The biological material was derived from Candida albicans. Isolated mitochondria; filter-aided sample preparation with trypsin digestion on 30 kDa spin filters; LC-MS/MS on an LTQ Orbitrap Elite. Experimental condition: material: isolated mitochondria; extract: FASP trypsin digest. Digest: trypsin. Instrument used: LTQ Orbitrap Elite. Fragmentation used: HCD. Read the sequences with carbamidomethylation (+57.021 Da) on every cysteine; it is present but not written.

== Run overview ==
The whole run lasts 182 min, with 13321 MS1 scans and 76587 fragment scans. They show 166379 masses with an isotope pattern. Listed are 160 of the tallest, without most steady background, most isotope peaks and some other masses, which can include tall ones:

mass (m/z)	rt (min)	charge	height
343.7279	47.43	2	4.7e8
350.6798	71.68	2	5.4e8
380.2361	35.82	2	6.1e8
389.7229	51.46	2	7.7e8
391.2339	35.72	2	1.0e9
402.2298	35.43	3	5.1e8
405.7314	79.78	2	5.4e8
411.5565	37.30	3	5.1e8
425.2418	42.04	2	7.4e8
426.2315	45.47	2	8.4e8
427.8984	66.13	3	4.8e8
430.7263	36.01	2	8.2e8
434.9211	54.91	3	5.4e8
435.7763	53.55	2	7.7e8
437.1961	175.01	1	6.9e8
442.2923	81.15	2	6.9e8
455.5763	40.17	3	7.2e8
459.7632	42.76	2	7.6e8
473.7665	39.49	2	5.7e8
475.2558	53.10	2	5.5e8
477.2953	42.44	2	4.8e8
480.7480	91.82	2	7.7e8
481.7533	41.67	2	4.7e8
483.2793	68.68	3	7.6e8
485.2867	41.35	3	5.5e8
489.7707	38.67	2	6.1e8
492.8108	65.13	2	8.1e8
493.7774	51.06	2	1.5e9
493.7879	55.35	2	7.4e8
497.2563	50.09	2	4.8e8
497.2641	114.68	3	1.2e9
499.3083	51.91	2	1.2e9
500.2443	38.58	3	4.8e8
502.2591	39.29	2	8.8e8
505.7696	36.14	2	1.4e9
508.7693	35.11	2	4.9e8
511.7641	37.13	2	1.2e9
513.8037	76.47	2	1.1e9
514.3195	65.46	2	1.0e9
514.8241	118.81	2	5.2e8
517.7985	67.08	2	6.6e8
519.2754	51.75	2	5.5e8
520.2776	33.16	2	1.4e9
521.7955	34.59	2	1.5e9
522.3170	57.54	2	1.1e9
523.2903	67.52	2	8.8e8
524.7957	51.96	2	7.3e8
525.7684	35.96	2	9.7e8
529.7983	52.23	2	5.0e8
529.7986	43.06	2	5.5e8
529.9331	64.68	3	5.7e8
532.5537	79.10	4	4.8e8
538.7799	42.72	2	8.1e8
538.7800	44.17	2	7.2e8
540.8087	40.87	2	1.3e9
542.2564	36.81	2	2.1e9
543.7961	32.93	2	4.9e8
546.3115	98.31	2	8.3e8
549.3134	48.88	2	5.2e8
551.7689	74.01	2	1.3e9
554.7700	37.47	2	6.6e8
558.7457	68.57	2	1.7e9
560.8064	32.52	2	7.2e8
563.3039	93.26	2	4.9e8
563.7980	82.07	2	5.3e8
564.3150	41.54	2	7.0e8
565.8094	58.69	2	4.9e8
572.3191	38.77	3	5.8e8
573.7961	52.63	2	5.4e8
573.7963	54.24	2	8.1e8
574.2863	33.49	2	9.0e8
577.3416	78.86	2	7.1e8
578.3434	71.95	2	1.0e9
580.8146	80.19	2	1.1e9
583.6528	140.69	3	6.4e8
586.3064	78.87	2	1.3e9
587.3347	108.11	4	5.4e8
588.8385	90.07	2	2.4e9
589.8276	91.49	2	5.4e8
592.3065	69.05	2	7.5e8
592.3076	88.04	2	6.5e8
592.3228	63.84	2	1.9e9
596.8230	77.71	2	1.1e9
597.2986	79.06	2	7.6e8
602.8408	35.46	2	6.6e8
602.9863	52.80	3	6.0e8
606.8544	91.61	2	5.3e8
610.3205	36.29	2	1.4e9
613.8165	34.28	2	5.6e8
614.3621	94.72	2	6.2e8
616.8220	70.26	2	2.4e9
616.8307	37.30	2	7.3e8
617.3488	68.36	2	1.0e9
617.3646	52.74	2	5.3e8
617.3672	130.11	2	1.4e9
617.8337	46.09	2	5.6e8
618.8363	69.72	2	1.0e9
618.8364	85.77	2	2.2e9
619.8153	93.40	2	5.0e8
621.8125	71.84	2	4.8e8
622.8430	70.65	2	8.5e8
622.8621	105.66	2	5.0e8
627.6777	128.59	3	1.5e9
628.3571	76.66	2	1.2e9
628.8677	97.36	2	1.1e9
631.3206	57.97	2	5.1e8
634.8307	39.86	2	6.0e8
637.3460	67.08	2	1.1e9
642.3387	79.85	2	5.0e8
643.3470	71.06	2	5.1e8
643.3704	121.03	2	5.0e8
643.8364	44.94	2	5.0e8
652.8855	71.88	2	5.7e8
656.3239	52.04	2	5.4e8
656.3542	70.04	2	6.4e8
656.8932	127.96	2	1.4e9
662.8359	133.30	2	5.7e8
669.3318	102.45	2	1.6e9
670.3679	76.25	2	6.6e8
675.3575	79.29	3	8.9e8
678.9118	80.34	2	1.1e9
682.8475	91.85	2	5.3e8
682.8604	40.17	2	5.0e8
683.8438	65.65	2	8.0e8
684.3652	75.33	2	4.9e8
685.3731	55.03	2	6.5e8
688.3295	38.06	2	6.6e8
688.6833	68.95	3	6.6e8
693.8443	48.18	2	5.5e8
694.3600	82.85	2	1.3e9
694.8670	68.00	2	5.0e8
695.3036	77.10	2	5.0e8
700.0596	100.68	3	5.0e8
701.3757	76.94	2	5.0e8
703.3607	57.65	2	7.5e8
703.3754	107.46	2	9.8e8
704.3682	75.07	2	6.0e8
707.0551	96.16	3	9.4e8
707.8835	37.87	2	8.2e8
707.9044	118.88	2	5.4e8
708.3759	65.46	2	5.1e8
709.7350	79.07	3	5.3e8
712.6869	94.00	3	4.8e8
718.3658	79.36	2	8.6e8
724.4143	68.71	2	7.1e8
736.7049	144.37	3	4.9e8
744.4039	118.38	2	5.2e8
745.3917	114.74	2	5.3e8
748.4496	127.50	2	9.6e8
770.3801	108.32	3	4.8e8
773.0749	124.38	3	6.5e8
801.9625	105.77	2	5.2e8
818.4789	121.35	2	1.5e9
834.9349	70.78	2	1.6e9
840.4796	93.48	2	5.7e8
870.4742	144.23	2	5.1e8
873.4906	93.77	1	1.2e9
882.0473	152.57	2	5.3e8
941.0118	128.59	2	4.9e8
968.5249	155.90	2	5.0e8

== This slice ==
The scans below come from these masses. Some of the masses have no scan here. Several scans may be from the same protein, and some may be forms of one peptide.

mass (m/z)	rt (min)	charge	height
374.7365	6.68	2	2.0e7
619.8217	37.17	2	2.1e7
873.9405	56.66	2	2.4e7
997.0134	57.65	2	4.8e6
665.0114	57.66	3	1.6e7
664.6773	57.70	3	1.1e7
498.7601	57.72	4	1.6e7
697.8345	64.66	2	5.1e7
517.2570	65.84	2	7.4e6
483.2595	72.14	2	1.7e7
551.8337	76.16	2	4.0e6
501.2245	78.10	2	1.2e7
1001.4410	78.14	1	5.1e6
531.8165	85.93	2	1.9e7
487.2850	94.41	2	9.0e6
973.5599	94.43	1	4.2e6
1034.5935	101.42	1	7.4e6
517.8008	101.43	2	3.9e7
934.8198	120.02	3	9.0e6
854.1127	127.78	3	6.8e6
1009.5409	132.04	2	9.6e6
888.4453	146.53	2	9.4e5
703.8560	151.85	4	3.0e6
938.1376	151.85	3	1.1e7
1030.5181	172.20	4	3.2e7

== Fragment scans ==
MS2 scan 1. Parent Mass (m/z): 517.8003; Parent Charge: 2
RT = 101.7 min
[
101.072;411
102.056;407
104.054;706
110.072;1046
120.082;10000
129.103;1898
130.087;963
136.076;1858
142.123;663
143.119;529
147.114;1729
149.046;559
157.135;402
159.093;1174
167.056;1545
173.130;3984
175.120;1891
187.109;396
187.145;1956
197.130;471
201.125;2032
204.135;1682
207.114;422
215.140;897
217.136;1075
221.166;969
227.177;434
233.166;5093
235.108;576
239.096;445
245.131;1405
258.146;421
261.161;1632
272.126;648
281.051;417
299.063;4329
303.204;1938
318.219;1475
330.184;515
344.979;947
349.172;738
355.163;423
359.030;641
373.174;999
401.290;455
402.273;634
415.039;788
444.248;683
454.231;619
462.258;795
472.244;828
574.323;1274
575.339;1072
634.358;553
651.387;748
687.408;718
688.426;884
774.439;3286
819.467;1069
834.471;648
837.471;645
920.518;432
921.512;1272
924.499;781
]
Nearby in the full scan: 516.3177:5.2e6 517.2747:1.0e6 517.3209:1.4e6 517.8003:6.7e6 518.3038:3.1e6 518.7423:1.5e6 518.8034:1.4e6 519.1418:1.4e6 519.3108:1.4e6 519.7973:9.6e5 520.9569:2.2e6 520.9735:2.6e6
Candidates, best first:
1. IFSLGDVVGK (prob. 99%)
Identified fragments: 120.082 -> imm F, 233.166 -> a2+, 774.439 -> y8+, 303.204 -> y3+, 129.103 -> y1-H2O+, 147.114 -> y1+, 204.135 -> y2+, 261.161 -> b2+, 574.323 -> y6+, 921.512 -> y9+, 373.174 -> int. SLGD, 130.087 -> y1-NH3+, 687.408 -> y7+, 272.126 -> int. GDV, 402.273 -> y4+, 330.184 -> b3-H2O+, 258.146 -> int. SLG, 187.109 -> y2-NH3+

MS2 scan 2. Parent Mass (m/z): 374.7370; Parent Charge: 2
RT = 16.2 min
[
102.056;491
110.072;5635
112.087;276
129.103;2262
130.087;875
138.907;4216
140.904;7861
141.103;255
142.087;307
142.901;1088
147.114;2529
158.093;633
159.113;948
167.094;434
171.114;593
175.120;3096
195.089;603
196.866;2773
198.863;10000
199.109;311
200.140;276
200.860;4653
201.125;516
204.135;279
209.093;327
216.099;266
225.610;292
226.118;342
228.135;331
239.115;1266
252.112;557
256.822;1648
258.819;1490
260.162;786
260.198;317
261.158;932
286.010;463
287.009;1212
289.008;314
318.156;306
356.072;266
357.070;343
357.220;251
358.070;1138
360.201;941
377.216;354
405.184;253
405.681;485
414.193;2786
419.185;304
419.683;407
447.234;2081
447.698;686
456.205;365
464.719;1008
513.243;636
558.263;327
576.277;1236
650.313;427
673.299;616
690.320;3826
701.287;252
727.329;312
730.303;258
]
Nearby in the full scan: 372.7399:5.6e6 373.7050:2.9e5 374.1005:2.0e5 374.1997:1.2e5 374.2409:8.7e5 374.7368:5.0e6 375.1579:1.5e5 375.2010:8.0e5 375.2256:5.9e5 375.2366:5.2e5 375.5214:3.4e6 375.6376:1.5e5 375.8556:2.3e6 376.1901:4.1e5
Candidates, best first: no reliable match

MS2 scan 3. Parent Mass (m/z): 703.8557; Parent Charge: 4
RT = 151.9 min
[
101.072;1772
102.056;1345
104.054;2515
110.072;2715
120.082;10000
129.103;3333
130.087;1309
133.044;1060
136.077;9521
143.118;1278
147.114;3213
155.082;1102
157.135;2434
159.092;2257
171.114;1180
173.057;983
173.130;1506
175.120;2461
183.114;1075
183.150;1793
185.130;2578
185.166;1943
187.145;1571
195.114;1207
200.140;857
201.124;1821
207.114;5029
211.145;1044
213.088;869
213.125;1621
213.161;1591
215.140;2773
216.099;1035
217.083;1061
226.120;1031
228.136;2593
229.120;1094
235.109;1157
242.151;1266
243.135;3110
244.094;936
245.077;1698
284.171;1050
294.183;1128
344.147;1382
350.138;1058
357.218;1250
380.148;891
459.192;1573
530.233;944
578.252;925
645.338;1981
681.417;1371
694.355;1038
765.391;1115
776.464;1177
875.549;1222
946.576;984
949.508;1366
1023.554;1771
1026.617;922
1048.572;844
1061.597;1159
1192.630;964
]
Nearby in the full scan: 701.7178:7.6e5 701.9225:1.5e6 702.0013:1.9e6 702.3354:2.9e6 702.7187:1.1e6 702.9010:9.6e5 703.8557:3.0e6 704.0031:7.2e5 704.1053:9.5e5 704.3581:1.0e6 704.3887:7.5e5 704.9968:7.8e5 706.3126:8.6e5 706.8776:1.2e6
Candidates, best first:
1. SFDEVIQNTVTDYYIDNLGINIHK at M+1 (prob. 85%)
Identified fragments: 120.082 -> imm F, 136.077 -> imm Y, 207.114 -> a2+, 129.103 -> y1-H2O+, 147.114 -> y1+, 110.072 -> imm H, 101.072 -> imm Q, 1023.554 -> y9+, 344.147 -> int. DEV, 681.417 -> y6+, 102.056 -> imm E, 130.087 -> y1-NH3+, 235.109 -> b2+, 350.138 -> b3+, 284.171 -> y2+, 578.252 -> b5+, 380.148 -> int. TDY

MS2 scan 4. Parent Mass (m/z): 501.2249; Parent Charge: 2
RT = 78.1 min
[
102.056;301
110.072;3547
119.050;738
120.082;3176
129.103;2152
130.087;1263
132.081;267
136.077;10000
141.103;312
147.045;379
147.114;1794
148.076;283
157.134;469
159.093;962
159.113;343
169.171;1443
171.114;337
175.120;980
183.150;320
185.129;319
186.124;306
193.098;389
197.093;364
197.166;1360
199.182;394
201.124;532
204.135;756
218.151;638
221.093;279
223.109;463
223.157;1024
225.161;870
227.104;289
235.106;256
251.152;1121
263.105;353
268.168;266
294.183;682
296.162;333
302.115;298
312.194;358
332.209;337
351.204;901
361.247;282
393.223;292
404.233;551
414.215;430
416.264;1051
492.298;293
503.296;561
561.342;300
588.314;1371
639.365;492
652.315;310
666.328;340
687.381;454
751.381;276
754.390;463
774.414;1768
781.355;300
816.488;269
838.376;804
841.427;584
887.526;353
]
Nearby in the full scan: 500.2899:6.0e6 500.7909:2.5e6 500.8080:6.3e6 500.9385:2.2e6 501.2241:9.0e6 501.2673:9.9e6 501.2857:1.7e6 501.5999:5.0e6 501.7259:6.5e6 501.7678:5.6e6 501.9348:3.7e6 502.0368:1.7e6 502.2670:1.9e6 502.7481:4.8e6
Candidates, best first:
1. YGDFDWAK (prob. 99%)
Identified fragments: 136.077 -> imm Y, 120.082 -> imm F, 129.103 -> y1-H2O+, 147.114 -> y1+, 130.087 -> y1-NH3+, 159.093 -> imm W, 838.376 -> y7+, 218.151 -> y2+, 404.233 -> y3+, 201.124 -> y2-NH3+, 193.098 -> a2+, 666.328 -> y5+, 781.355 -> y6+, 221.093 -> b2+

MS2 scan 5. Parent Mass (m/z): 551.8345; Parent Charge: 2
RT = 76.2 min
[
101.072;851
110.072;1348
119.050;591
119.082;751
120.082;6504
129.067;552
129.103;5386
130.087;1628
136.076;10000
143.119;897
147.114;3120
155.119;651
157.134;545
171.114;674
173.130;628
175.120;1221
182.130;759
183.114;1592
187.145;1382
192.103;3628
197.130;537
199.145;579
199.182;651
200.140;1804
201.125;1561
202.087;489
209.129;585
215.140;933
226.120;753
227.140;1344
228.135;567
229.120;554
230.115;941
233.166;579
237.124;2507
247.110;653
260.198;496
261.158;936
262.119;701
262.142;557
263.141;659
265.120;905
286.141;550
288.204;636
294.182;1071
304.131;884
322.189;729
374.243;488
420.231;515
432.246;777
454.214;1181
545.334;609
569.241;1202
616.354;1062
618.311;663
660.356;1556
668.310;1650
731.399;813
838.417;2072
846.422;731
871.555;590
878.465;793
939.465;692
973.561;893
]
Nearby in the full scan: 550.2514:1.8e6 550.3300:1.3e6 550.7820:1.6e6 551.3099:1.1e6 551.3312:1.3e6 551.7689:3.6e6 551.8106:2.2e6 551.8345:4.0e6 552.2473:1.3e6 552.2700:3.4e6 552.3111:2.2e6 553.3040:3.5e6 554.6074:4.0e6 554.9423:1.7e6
Candidates, best first:
1. KSLIDIGLDK at M+1 (prob. 90%)
Identified fragments: 129.103 -> y1-H2O+, 147.114 -> y1+, 130.087 -> y1-NH3+, 660.356 -> y6+, 973.561 -> y9+, 432.246 -> y4+, 545.334 -> y5+, 262.142 -> y2+

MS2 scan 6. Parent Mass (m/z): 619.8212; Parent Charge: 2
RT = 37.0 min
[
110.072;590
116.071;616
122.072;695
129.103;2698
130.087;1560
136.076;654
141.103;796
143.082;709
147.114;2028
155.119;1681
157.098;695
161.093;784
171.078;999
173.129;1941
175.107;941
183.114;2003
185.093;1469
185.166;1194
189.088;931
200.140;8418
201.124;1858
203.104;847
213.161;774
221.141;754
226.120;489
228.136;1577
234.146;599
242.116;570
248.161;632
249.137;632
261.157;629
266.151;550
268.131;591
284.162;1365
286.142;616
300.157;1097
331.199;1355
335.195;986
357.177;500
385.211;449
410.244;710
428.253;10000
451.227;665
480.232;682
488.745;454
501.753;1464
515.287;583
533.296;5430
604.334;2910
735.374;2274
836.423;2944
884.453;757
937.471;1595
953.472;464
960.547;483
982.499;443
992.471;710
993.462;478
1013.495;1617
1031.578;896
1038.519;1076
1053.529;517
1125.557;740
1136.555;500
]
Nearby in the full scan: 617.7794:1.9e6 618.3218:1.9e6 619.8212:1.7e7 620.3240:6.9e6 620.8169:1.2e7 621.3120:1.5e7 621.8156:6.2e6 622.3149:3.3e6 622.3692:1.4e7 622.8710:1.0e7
Candidates, best first:
1. LSTTTMAPTSTK (prob. 99%)
Identified fragments: 533.296 -> y5+, 836.423 -> y8+, 604.334 -> y6+, 129.103 -> y1-H2O+, 735.374 -> y7+, 147.114 -> y1+, 183.114 -> b2-H2O+, 173.129 -> a2+, 201.124 -> b2+, 937.471 -> y9+, 130.087 -> y1-NH3+, 284.162 -> b3-H2O+, 1038.519 -> y10+, 335.195 -> y3+, 1125.557 -> y11+, 248.161 -> y2+, 286.142 -> int. PTS, 268.131 -> int. PTS-H2O, 515.287 -> y5-H2O+, 357.177 -> int. APTS, 385.211 -> b4-H2O+

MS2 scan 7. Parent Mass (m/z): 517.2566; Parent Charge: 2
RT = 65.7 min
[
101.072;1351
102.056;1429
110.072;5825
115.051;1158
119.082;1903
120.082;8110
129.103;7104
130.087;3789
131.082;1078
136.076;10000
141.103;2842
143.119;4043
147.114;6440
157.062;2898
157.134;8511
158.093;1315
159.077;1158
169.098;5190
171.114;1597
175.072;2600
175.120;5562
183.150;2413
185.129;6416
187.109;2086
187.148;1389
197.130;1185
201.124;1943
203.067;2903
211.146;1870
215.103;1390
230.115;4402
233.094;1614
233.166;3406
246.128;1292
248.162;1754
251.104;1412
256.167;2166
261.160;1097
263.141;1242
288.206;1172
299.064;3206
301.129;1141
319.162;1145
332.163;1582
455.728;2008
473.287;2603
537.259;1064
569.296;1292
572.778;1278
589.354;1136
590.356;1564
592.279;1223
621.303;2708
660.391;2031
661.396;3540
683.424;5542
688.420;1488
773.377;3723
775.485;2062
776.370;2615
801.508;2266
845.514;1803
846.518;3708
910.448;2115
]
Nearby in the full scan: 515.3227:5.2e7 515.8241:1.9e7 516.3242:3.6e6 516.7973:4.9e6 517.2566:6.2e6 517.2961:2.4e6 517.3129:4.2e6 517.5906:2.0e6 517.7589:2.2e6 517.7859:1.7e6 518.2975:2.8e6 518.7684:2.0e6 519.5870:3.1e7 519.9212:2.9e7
Candidates, best first:
1. VDYAYGFAK (prob. 90%)
Identified fragments: 136.076 -> imm Y, 120.082 -> imm F, 129.103 -> y1-H2O+, 147.114 -> y1+, 130.087 -> y1-NH3+, 187.109 -> a2+, 201.124 -> y2-NH3+, 215.103 -> b2+

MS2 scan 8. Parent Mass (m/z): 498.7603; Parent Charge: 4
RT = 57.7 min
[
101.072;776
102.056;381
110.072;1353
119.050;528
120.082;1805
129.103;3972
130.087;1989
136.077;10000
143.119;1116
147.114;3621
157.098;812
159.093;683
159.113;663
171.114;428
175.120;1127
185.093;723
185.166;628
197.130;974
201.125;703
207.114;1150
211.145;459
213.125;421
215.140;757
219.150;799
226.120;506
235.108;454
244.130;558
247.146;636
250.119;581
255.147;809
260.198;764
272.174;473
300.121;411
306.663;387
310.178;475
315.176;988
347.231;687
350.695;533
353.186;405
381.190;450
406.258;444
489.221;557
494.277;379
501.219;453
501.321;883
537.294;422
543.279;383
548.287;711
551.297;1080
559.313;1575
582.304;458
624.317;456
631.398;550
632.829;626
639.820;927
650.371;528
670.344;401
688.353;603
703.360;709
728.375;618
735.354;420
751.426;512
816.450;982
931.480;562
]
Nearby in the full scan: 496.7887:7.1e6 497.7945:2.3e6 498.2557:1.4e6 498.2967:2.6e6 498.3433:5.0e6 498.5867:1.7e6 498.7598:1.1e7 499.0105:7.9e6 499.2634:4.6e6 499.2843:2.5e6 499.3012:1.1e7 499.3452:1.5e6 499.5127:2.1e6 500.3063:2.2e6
Candidates, best first:
1. KHDLYAYGLDKEPDSIK (prob. 99%)
Identified fragments: 136.077 -> imm Y, 129.103 -> y1-H2O+, 147.114 -> y1+, 130.087 -> y1-NH3+, 559.313 -> y5+, 110.072 -> imm H, 207.114 -> int. YA-CO, 143.119 -> int. GL-CO, 551.297 -> y10++, 816.450 -> y7+, 260.198 -> y2+, 201.125 -> int. SI, 347.231 -> y3+, 632.829 -> y11++, 728.375 -> b6+, 688.353 -> y6+, 931.480 -> y8+, 244.130 -> int. DK, 624.317 -> y11-NH3++, 235.108 -> int. YA, 381.190 -> b3+, 171.114 -> int. GL, 300.121 -> int. PDS, 670.344 -> y6-H2O+, 102.056 -> imm E, 494.277 -> b4+

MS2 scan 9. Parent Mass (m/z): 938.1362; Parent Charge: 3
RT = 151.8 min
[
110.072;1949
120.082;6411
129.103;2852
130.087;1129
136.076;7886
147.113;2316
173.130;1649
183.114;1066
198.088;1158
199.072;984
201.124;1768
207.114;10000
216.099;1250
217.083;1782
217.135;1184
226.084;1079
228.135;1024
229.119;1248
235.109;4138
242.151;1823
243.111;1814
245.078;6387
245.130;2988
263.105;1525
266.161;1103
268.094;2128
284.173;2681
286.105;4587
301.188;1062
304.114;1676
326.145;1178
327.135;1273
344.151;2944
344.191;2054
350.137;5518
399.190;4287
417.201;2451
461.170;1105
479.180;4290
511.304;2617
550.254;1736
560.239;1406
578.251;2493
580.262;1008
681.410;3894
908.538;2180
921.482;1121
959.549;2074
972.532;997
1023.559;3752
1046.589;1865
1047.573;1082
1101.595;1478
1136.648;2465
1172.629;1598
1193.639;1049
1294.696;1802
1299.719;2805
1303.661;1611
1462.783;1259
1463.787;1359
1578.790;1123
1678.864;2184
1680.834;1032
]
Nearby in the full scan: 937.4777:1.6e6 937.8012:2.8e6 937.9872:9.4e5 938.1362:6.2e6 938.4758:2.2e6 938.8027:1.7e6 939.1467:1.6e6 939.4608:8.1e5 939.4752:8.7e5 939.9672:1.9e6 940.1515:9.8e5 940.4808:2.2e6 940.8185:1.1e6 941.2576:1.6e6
Candidates, best first:
1. SFDEVIQNTVTDYYIDNLGINIHK at M+1 (prob. 85%)
2. SFDEVIQN(deam)TVTDYYIDNLGINIHK (prob. 10%)
Identified fragments, taking the likeliest candidate: 207.114 -> a2+, 136.076 -> imm Y, 120.082 -> imm F, 245.078 -> int. DE, 350.137 -> b3+, 479.180 -> b4+, 235.109 -> b2+, 681.410 -> y6+, 1023.559 -> y9+, 129.103 -> y1-H2O+, 1299.719 -> y11+, 284.173 -> y2+, 511.304 -> y4+, 578.251 -> b5+, 1136.648 -> y10+, 417.201 -> int. TVTD, 147.113 -> y1+, 1678.864 -> y14+, 908.538 -> y8+, 110.072 -> imm H, 242.151 -> int. IQ, 243.111 -> int. QN, 217.083 -> int. TD, 201.124 -> int. TV, 550.254 -> a5+, 173.130 -> int. TV-CO, 263.105 -> int. FD, 560.239 -> b5-H2O+, 1463.787 -> y12+ iso1, 327.135 -> int. YY, 1462.783 -> y12+, 216.099 -> int. NT, 229.119 -> int. EV, 198.088 -> int. NT-H2O, 130.087 -> y1-NH3+, 461.170 -> b4-H2O+, 266.161 -> y2-H2O+, 183.114 -> int. TV-H2O, 228.135 -> int. NL, 199.072 -> int. TD-H2O

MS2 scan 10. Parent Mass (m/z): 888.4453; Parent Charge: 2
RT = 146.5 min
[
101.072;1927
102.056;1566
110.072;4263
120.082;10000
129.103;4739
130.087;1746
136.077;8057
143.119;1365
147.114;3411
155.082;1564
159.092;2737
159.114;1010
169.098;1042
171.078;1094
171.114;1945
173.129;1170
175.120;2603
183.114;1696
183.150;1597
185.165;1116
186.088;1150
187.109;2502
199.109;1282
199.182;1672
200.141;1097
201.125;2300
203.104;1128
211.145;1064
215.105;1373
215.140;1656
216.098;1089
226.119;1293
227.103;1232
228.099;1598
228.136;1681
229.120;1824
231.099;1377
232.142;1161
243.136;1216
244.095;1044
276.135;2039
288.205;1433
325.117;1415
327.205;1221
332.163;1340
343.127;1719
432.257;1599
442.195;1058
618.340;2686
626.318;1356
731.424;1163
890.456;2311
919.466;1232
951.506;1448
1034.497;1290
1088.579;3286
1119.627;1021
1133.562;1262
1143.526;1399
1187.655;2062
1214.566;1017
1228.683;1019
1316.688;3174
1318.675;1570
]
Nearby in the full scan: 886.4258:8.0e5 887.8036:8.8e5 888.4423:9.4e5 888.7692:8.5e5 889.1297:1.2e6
Candidates, best first:
1. DGTSVEVDELIWTVGR (prob. 99%)
Identified fragments: 1088.579 -> y9+, 1316.688 -> y11+, 159.092 -> imm W, 618.340 -> y5+, 175.120 -> y1+, 1187.655 -> y10+, 343.127 -> b4-H2O+, 432.257 -> y4+, 102.056 -> imm E, 731.424 -> y6+, 232.142 -> y2+, 442.195 -> b5-H2O+

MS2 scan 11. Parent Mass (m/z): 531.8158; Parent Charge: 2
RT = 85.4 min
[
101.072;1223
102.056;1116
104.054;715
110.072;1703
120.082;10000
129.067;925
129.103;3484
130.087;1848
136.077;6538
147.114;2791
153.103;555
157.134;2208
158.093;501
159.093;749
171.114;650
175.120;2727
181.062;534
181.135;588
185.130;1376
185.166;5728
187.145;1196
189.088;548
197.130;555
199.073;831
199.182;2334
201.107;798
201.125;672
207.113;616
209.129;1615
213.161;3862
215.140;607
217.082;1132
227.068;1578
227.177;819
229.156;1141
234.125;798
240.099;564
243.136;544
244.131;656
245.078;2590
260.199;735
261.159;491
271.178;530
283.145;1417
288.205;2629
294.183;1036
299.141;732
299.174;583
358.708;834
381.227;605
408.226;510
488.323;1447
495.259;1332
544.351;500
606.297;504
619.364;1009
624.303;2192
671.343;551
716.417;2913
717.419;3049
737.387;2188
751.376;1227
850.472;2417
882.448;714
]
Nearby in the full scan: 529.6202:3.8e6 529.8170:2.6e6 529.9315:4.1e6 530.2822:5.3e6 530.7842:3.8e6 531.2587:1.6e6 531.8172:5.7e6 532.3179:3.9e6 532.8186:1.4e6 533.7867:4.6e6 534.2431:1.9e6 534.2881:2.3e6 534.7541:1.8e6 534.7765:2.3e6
Candidates, best first:
1. VLLIESNFK (prob. 99%)
Identified fragments: 120.082 -> imm F, 185.166 -> a2+, 213.161 -> b2+, 129.103 -> y1-H2O+, 147.114 -> y1+, 850.472 -> y7+, 624.303 -> y5+, 737.387 -> y6+, 130.087 -> y1-NH3+, 495.259 -> y4+, 102.056 -> imm E, 294.183 -> y2+, 408.226 -> y3+, 606.297 -> y5-H2O+

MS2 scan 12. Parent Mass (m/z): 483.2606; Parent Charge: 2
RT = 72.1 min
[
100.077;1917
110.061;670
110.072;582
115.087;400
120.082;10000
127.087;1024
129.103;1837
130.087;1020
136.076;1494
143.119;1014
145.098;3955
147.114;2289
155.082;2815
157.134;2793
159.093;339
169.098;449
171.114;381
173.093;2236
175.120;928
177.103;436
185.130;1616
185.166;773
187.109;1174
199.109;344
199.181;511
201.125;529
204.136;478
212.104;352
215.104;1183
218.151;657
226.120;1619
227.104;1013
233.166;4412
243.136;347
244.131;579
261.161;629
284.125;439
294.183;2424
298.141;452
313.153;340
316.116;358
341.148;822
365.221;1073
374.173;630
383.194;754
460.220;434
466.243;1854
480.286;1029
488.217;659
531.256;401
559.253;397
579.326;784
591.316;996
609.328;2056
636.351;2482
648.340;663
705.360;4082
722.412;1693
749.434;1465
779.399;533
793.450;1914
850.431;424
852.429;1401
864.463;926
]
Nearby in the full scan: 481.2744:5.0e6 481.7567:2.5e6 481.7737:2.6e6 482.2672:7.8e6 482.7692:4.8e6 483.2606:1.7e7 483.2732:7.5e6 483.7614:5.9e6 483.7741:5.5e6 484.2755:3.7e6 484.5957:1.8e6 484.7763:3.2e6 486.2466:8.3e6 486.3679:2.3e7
Candidates, best first:
1. LFGGPEFAK (prob. 99%)
Identified fragments: 120.082 -> imm F, 233.166 -> a2+, 705.360 -> y7+, 147.114 -> y1+, 129.103 -> y1-H2O+, 852.429 -> y8+, 365.221 -> y3+, 130.087 -> y1-NH3+, 591.316 -> y5+, 341.148 -> int. GGPE, 648.340 -> y6+, 218.151 -> y2+, 374.173 -> int. PEF, 261.161 -> b2+, 201.125 -> y2-NH3+, 284.125 -> int. GPE, 212.104 -> int. GGP
Probably mixed in: VDLGIGAYR [z=2] - 175.120 -> y1+, 215.104 -> b2+, 466.243 -> y4+, 579.326 -> y5+, 636.351 -> y6+, 749.434 -> y7+, 864.463 -> y8+

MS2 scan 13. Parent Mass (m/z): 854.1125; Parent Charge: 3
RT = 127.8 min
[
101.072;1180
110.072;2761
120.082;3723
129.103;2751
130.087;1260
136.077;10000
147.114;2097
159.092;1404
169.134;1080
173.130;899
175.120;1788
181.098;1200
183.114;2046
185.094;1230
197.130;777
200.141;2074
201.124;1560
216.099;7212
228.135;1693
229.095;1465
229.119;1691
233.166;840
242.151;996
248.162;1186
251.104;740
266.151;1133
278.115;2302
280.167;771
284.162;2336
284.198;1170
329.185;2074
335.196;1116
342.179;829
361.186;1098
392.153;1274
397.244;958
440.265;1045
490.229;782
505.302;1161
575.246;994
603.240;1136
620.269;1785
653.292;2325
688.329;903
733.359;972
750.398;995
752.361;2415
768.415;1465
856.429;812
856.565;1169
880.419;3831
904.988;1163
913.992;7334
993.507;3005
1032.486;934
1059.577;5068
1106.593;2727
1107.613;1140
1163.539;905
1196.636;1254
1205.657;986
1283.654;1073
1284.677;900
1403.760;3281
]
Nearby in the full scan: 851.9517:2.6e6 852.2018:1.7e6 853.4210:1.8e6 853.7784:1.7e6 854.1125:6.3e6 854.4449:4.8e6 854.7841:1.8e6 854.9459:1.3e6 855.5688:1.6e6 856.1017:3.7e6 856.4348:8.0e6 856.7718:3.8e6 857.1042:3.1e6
Candidates, best first:
1. LDYNNIPSVIFSHPEAGSIGLSTK at M+1 (prob. 90%)
Identified fragments: 136.077 -> imm Y, 913.992 -> y18++, 216.099 -> int. AGS, 1059.577 -> y11+, 120.082 -> imm F, 110.072 -> imm H, 129.103 -> y1-H2O+, 284.162 -> int. PSV, 147.114 -> y1+, 329.185 -> int. AGSI, 620.269 -> b5+, 229.119 -> b2+, 201.124 -> a2+, 130.087 -> y1-NH3+, 1196.636 -> y12+, 248.162 -> y2+, 284.198 -> int. IGL, 904.988 -> y18-H2O++, 505.302 -> y5+, 603.240 -> b5-NH3+, 266.151 -> int. PSV-H2O, 335.196 -> y3+, 733.359 -> b6+, 397.244 -> int. IPSV, 342.179 -> int. NNI

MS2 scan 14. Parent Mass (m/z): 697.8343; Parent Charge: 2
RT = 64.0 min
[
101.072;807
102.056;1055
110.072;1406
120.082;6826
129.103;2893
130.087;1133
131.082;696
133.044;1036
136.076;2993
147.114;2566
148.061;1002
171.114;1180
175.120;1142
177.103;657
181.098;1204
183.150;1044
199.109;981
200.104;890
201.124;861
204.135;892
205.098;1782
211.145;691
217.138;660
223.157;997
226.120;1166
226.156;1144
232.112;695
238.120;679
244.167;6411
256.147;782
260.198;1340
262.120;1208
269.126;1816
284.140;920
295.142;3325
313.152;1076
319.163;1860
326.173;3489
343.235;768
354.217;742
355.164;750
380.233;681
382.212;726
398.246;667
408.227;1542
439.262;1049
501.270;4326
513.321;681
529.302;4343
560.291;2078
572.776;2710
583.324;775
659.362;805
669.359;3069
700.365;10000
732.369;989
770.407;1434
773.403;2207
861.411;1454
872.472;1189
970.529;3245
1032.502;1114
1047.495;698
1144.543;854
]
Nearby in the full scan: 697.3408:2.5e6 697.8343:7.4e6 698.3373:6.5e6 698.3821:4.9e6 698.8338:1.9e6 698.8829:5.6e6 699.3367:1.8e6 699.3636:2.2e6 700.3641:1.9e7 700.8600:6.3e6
Candidates, best first:
1. FGGTCVNVGCVPK (prob. 99%)
Identified fragments: 120.082 -> imm F, 244.167 -> y2+, 129.103 -> y1-H2O+, 147.114 -> y1+, 773.403 -> y7+, 560.291 -> y5+, 205.098 -> b2+, 262.120 -> b3+, 872.472 -> y8+, 226.156 -> y2-H2O+, 130.087 -> y1-NH3+, 1032.502 -> y9+, 133.044 -> imm C(cam), 659.362 -> y6+, 343.235 -> y3+, 177.103 -> a2+

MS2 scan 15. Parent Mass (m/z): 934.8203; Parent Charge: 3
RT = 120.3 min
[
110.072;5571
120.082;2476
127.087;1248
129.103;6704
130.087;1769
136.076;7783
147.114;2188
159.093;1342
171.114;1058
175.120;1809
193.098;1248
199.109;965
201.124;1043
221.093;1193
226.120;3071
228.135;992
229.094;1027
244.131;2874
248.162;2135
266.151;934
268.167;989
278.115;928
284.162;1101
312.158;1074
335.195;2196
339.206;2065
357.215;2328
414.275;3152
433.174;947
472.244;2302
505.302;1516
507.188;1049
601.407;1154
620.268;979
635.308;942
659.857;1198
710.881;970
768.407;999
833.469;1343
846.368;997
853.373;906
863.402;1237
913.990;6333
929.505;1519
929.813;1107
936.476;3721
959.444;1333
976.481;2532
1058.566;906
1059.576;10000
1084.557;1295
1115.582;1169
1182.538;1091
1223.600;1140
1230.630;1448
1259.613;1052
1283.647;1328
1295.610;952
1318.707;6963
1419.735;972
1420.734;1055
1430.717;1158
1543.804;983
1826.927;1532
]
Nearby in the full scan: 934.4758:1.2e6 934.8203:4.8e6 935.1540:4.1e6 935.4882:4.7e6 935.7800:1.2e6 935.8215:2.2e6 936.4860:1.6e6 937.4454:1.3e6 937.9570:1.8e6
Candidates, best first:
1. DKLDYNNIPSVIFSHPEAGSIGLSTK (prob. 99%)
Identified fragments: 1059.576 -> y11+, 136.076 -> imm Y, 129.103 -> y1-H2O+, 913.990 -> y18++, 110.072 -> imm H, 226.120 -> b2-H2O+, 244.131 -> b2+, 976.481 -> b8+, 120.082 -> imm F, 357.215 -> b3+, 472.244 -> b4+, 335.195 -> y3+, 147.114 -> y1+, 248.162 -> y2+, 339.206 -> b3-H2O+, 130.087 -> y1-NH3+, 505.302 -> y5+, 833.469 -> y9+, 159.093 -> y3-H2O++, 959.444 -> b8-NH3+, 1283.647 -> y13+, 863.402 -> b7+, 1430.717 -> y14+, 284.162 -> int. PSV, 171.114 -> int. IG, 507.188 -> int. DYNN, 201.124 -> int. SI, 229.094 -> int. NN, 846.368 -> b7-NH3+, 228.135 -> int. NI, 1543.804 -> y15+, 635.308 -> b5+, 266.151 -> int. PSV-H2O, 278.115 -> int. YN

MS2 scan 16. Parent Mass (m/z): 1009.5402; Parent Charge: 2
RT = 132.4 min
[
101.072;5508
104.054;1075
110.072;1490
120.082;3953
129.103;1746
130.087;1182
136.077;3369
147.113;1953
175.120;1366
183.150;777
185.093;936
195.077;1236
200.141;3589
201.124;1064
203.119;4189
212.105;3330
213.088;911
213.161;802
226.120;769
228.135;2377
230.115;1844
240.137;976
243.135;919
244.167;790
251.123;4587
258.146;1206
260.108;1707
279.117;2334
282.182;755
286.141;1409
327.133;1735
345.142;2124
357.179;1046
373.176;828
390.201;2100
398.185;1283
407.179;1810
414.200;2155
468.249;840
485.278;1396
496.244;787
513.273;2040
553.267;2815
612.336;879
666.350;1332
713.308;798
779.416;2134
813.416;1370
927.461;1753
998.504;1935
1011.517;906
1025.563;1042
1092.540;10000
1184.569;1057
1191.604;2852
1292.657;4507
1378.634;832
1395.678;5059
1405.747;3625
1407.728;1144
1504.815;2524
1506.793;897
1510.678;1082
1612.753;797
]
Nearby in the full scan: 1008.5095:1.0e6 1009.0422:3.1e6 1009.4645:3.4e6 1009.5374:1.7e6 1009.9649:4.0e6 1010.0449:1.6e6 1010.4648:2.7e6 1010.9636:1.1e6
Candidates, best first: unassigned
Seems to contain ions of: FMQTDPNWANFLYNEK [z=2] - 147.113 -> y1+, 279.117 -> b2+, 390.201 -> y3+, 666.350 -> y5+, 813.416 -> y6+, 927.461 -> y7+, 1184.569 -> y9+, 1395.678 -> y11+

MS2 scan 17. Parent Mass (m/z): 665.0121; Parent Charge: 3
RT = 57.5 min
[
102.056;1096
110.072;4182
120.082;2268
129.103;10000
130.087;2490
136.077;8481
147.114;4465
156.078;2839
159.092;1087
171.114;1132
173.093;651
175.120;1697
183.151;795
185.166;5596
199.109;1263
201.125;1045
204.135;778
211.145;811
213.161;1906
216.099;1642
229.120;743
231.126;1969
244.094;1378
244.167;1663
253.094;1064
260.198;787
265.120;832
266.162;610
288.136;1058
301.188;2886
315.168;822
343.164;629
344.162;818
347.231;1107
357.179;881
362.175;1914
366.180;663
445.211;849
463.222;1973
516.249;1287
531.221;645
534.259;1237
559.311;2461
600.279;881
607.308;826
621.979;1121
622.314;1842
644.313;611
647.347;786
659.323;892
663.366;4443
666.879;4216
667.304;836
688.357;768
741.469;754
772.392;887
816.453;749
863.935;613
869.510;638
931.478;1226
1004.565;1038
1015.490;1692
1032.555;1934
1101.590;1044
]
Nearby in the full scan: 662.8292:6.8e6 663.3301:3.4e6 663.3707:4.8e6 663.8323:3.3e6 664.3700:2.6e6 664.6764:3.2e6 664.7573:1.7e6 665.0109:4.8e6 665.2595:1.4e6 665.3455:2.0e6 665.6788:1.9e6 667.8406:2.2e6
Candidates, best first:
1. KHDLYAYGLDKEPDSIK at M+1 (prob. 99%)
Identified fragments: 129.103 -> y1-H2O+, 136.077 -> imm Y, 147.114 -> y1+, 110.072 -> imm H, 130.087 -> y1-NH3+, 559.311 -> y5+, 463.222 -> int. DLYA, 622.314 -> y16+++ iso1, 931.478 -> y8+, 621.979 -> y16+++, 347.231 -> y3+, 102.056 -> imm E, 1101.590 -> y10+, 260.198 -> y2+, 688.357 -> y6+, 816.453 -> y7+, 366.180 -> int. HDL, 863.935 -> y15++, 266.162 -> b2+

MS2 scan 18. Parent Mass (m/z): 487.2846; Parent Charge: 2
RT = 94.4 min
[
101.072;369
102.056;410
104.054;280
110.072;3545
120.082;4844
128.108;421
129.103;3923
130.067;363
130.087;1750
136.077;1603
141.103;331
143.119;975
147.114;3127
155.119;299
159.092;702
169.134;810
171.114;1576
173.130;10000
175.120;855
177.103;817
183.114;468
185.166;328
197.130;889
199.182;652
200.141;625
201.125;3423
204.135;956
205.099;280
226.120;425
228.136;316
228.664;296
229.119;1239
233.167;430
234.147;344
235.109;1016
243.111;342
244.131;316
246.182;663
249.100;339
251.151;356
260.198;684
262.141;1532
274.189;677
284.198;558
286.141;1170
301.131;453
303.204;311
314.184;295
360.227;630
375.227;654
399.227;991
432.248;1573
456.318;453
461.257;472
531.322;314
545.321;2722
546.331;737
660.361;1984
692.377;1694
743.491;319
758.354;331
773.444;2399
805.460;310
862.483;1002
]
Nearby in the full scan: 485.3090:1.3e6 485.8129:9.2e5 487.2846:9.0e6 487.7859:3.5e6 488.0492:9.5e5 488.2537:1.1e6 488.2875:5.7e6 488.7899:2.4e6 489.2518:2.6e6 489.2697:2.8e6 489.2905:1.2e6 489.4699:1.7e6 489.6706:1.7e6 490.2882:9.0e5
Candidates, best first:
1. SLIDIGLDK (prob. 99%)
Identified fragments: 173.130 -> a2+, 129.103 -> y1-H2O+, 201.125 -> b2+, 147.114 -> y1+, 773.444 -> y7+, 660.361 -> y6+, 130.087 -> y1-NH3+, 171.114 -> int. IG, 432.248 -> y4+, 262.141 -> y2+, 229.119 -> int. ID, 286.141 -> int. DIG, 399.227 -> int. IDIG, 143.119 -> int. IG-CO, 375.227 -> y3+, 284.198 -> int. IGL, 183.114 -> b2-H2O+, 244.131 -> y2-H2O+

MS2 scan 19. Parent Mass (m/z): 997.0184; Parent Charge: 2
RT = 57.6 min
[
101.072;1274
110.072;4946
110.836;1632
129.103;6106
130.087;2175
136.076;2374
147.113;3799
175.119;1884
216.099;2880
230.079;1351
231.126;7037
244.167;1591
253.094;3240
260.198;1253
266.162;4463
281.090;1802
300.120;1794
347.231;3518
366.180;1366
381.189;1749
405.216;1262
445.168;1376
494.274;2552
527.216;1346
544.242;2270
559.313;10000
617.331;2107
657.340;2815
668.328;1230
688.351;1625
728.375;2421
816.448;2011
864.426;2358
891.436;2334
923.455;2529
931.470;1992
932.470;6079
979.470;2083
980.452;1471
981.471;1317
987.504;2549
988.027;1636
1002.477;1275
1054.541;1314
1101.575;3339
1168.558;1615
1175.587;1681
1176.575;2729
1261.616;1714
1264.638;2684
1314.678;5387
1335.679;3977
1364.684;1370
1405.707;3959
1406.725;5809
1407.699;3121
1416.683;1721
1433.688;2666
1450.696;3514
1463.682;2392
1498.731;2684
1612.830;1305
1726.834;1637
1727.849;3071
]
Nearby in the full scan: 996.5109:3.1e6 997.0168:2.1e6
Candidates, best first:
1. KHDLYAYGLDKEPDSIK at M+1 (prob. 99%)
Identified fragments: 559.313 -> y5+, 129.103 -> y1-H2O+, 932.470 -> y16++, 110.072 -> imm H, 266.162 -> b2+, 1335.679 -> y12+, 1405.707 -> a12+, 147.113 -> y1+, 347.231 -> y3+, 1101.575 -> y10+, 253.094 -> int. HD, 1727.849 -> y15+ iso1, 657.340 -> b5+, 1176.575 -> b10+, 1264.638 -> y11+, 1498.731 -> y13+, 1433.688 -> b12+, 494.274 -> b4+, 987.504 -> parent-H2O++, 923.455 -> b16++, 728.375 -> b6+, 136.076 -> imm Y, 891.436 -> b7+, 130.087 -> y1-NH3+, 816.448 -> y7+, 931.470 -> y8+, 300.120 -> int. PDS, 381.189 -> b3+, 1416.683 -> b12-NH3+, 1726.834 -> y15+, 688.351 -> y6+, 366.180 -> int. HDL, 405.216 -> int. AYGL, 260.198 -> y2+

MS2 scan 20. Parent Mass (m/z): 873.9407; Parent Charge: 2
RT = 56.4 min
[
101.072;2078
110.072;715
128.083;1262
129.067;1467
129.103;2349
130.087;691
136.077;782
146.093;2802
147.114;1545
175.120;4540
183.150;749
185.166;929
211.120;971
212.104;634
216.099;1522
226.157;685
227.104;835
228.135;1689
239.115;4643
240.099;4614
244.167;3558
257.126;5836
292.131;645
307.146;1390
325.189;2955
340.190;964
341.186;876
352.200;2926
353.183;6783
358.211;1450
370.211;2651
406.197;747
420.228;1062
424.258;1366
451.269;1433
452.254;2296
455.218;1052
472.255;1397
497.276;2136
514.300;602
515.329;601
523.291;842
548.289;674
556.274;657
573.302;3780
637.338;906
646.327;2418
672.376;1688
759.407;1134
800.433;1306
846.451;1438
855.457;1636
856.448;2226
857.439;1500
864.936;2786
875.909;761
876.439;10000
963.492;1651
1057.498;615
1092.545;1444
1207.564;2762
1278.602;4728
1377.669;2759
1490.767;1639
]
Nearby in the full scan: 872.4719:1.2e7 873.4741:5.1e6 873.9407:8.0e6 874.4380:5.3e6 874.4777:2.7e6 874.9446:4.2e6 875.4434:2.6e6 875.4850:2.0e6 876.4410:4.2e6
Candidates, best first:
1. QQIVADEYQVTNNPK (prob. 99%)
Identified fragments: 353.183 -> b3-NH3+, 257.126 -> b2+, 1278.602 -> y11+, 239.115 -> b2-H2O+, 240.099 -> b2-NH3+, 573.302 -> y5+, 244.167 -> y2+, 352.200 -> b3-H2O+, 864.936 -> parent-H2O++, 1207.564 -> y10+, 1377.669 -> y12+, 370.211 -> b3+, 129.103 -> y1-H2O+, 452.254 -> b4-NH3+, 101.072 -> a1+, 228.135 -> int. QV, 672.376 -> y6+, 963.492 -> y8+, 1490.767 -> y13+, 147.114 -> y1+, 216.099 -> int. TN, 358.211 -> y3+, 1092.545 -> y9+, 451.269 -> b4-H2O+, 472.255 -> y4+, 800.433 -> y7+, 637.338 -> b6-H2O+, 341.186 -> y3-NH3+, 523.291 -> b5-NH3+, 136.077 -> imm Y, 130.087 -> y1-NH3+, 226.157 -> y2-H2O+, 556.274 -> y5-NH3+, 292.131 -> int. YQ, 212.104 -> int. NP, 1057.498 -> b9-H2O+

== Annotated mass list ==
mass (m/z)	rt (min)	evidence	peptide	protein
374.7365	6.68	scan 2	not assigned	-
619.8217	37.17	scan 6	LSTTTMAPTSTK	GLR1
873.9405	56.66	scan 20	QQIVADEYQVTNNPK	GLR1
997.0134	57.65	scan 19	KHDLYAYGLDKEPDSIK at M+1	GLR1
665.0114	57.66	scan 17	KHDLYAYGLDKEPDSIK at M+1	GLR1
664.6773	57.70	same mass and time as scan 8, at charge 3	KHDLYAYGLDKEPDSIK	GLR1
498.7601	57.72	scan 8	KHDLYAYGLDKEPDSIK	GLR1
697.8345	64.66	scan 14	FGGTCVNVGCVPK	GLR1
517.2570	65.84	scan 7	VDYAYGFAK	GLR1
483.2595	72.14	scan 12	LFGGPEFAK	GLR1
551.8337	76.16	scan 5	KSLIDIGLDK at M+1	GLR1
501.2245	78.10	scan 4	YGDFDWAK	GLR1
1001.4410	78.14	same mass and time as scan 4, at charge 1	YGDFDWAK	GLR1
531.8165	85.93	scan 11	VLLIESNFK	GLR1
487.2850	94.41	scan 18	SLIDIGLDK	GLR1
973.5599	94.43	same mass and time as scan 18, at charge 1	SLIDIGLDK	GLR1
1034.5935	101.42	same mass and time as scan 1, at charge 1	IFSLGDVVGK	GLR1
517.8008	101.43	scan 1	IFSLGDVVGK	GLR1
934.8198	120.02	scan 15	DKLDYNNIPSVIFSHPEAGSIGLSTK	GLR1
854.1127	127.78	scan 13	LDYNNIPSVIFSHPEAGSIGLSTK at M+1	GLR1
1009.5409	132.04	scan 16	not assigned	-
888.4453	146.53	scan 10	DGTSVEVDELIWTVGR	GLR1
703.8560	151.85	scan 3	SFDEVIQNTVTDYYIDNLGINIHK at M+1	GLR1
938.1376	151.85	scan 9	SFDEVIQNTVTDYYIDNLGINIHK at M+1	GLR1
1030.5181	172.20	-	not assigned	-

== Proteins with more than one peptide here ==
- Scans 1, 3, 4, 5, 6, 7, 8, 9, 10, 11, 12, 13, 14, 15, 17, 18, 19 and 20: 15 peptides of Glutathione reductase (GLR1, Q59NQ5). These scans cover residues 21-32, 63-71, 73-85, 98-122, 147-155, 266-289, 310-335, 344-368 and 386-420 of its 516 residues.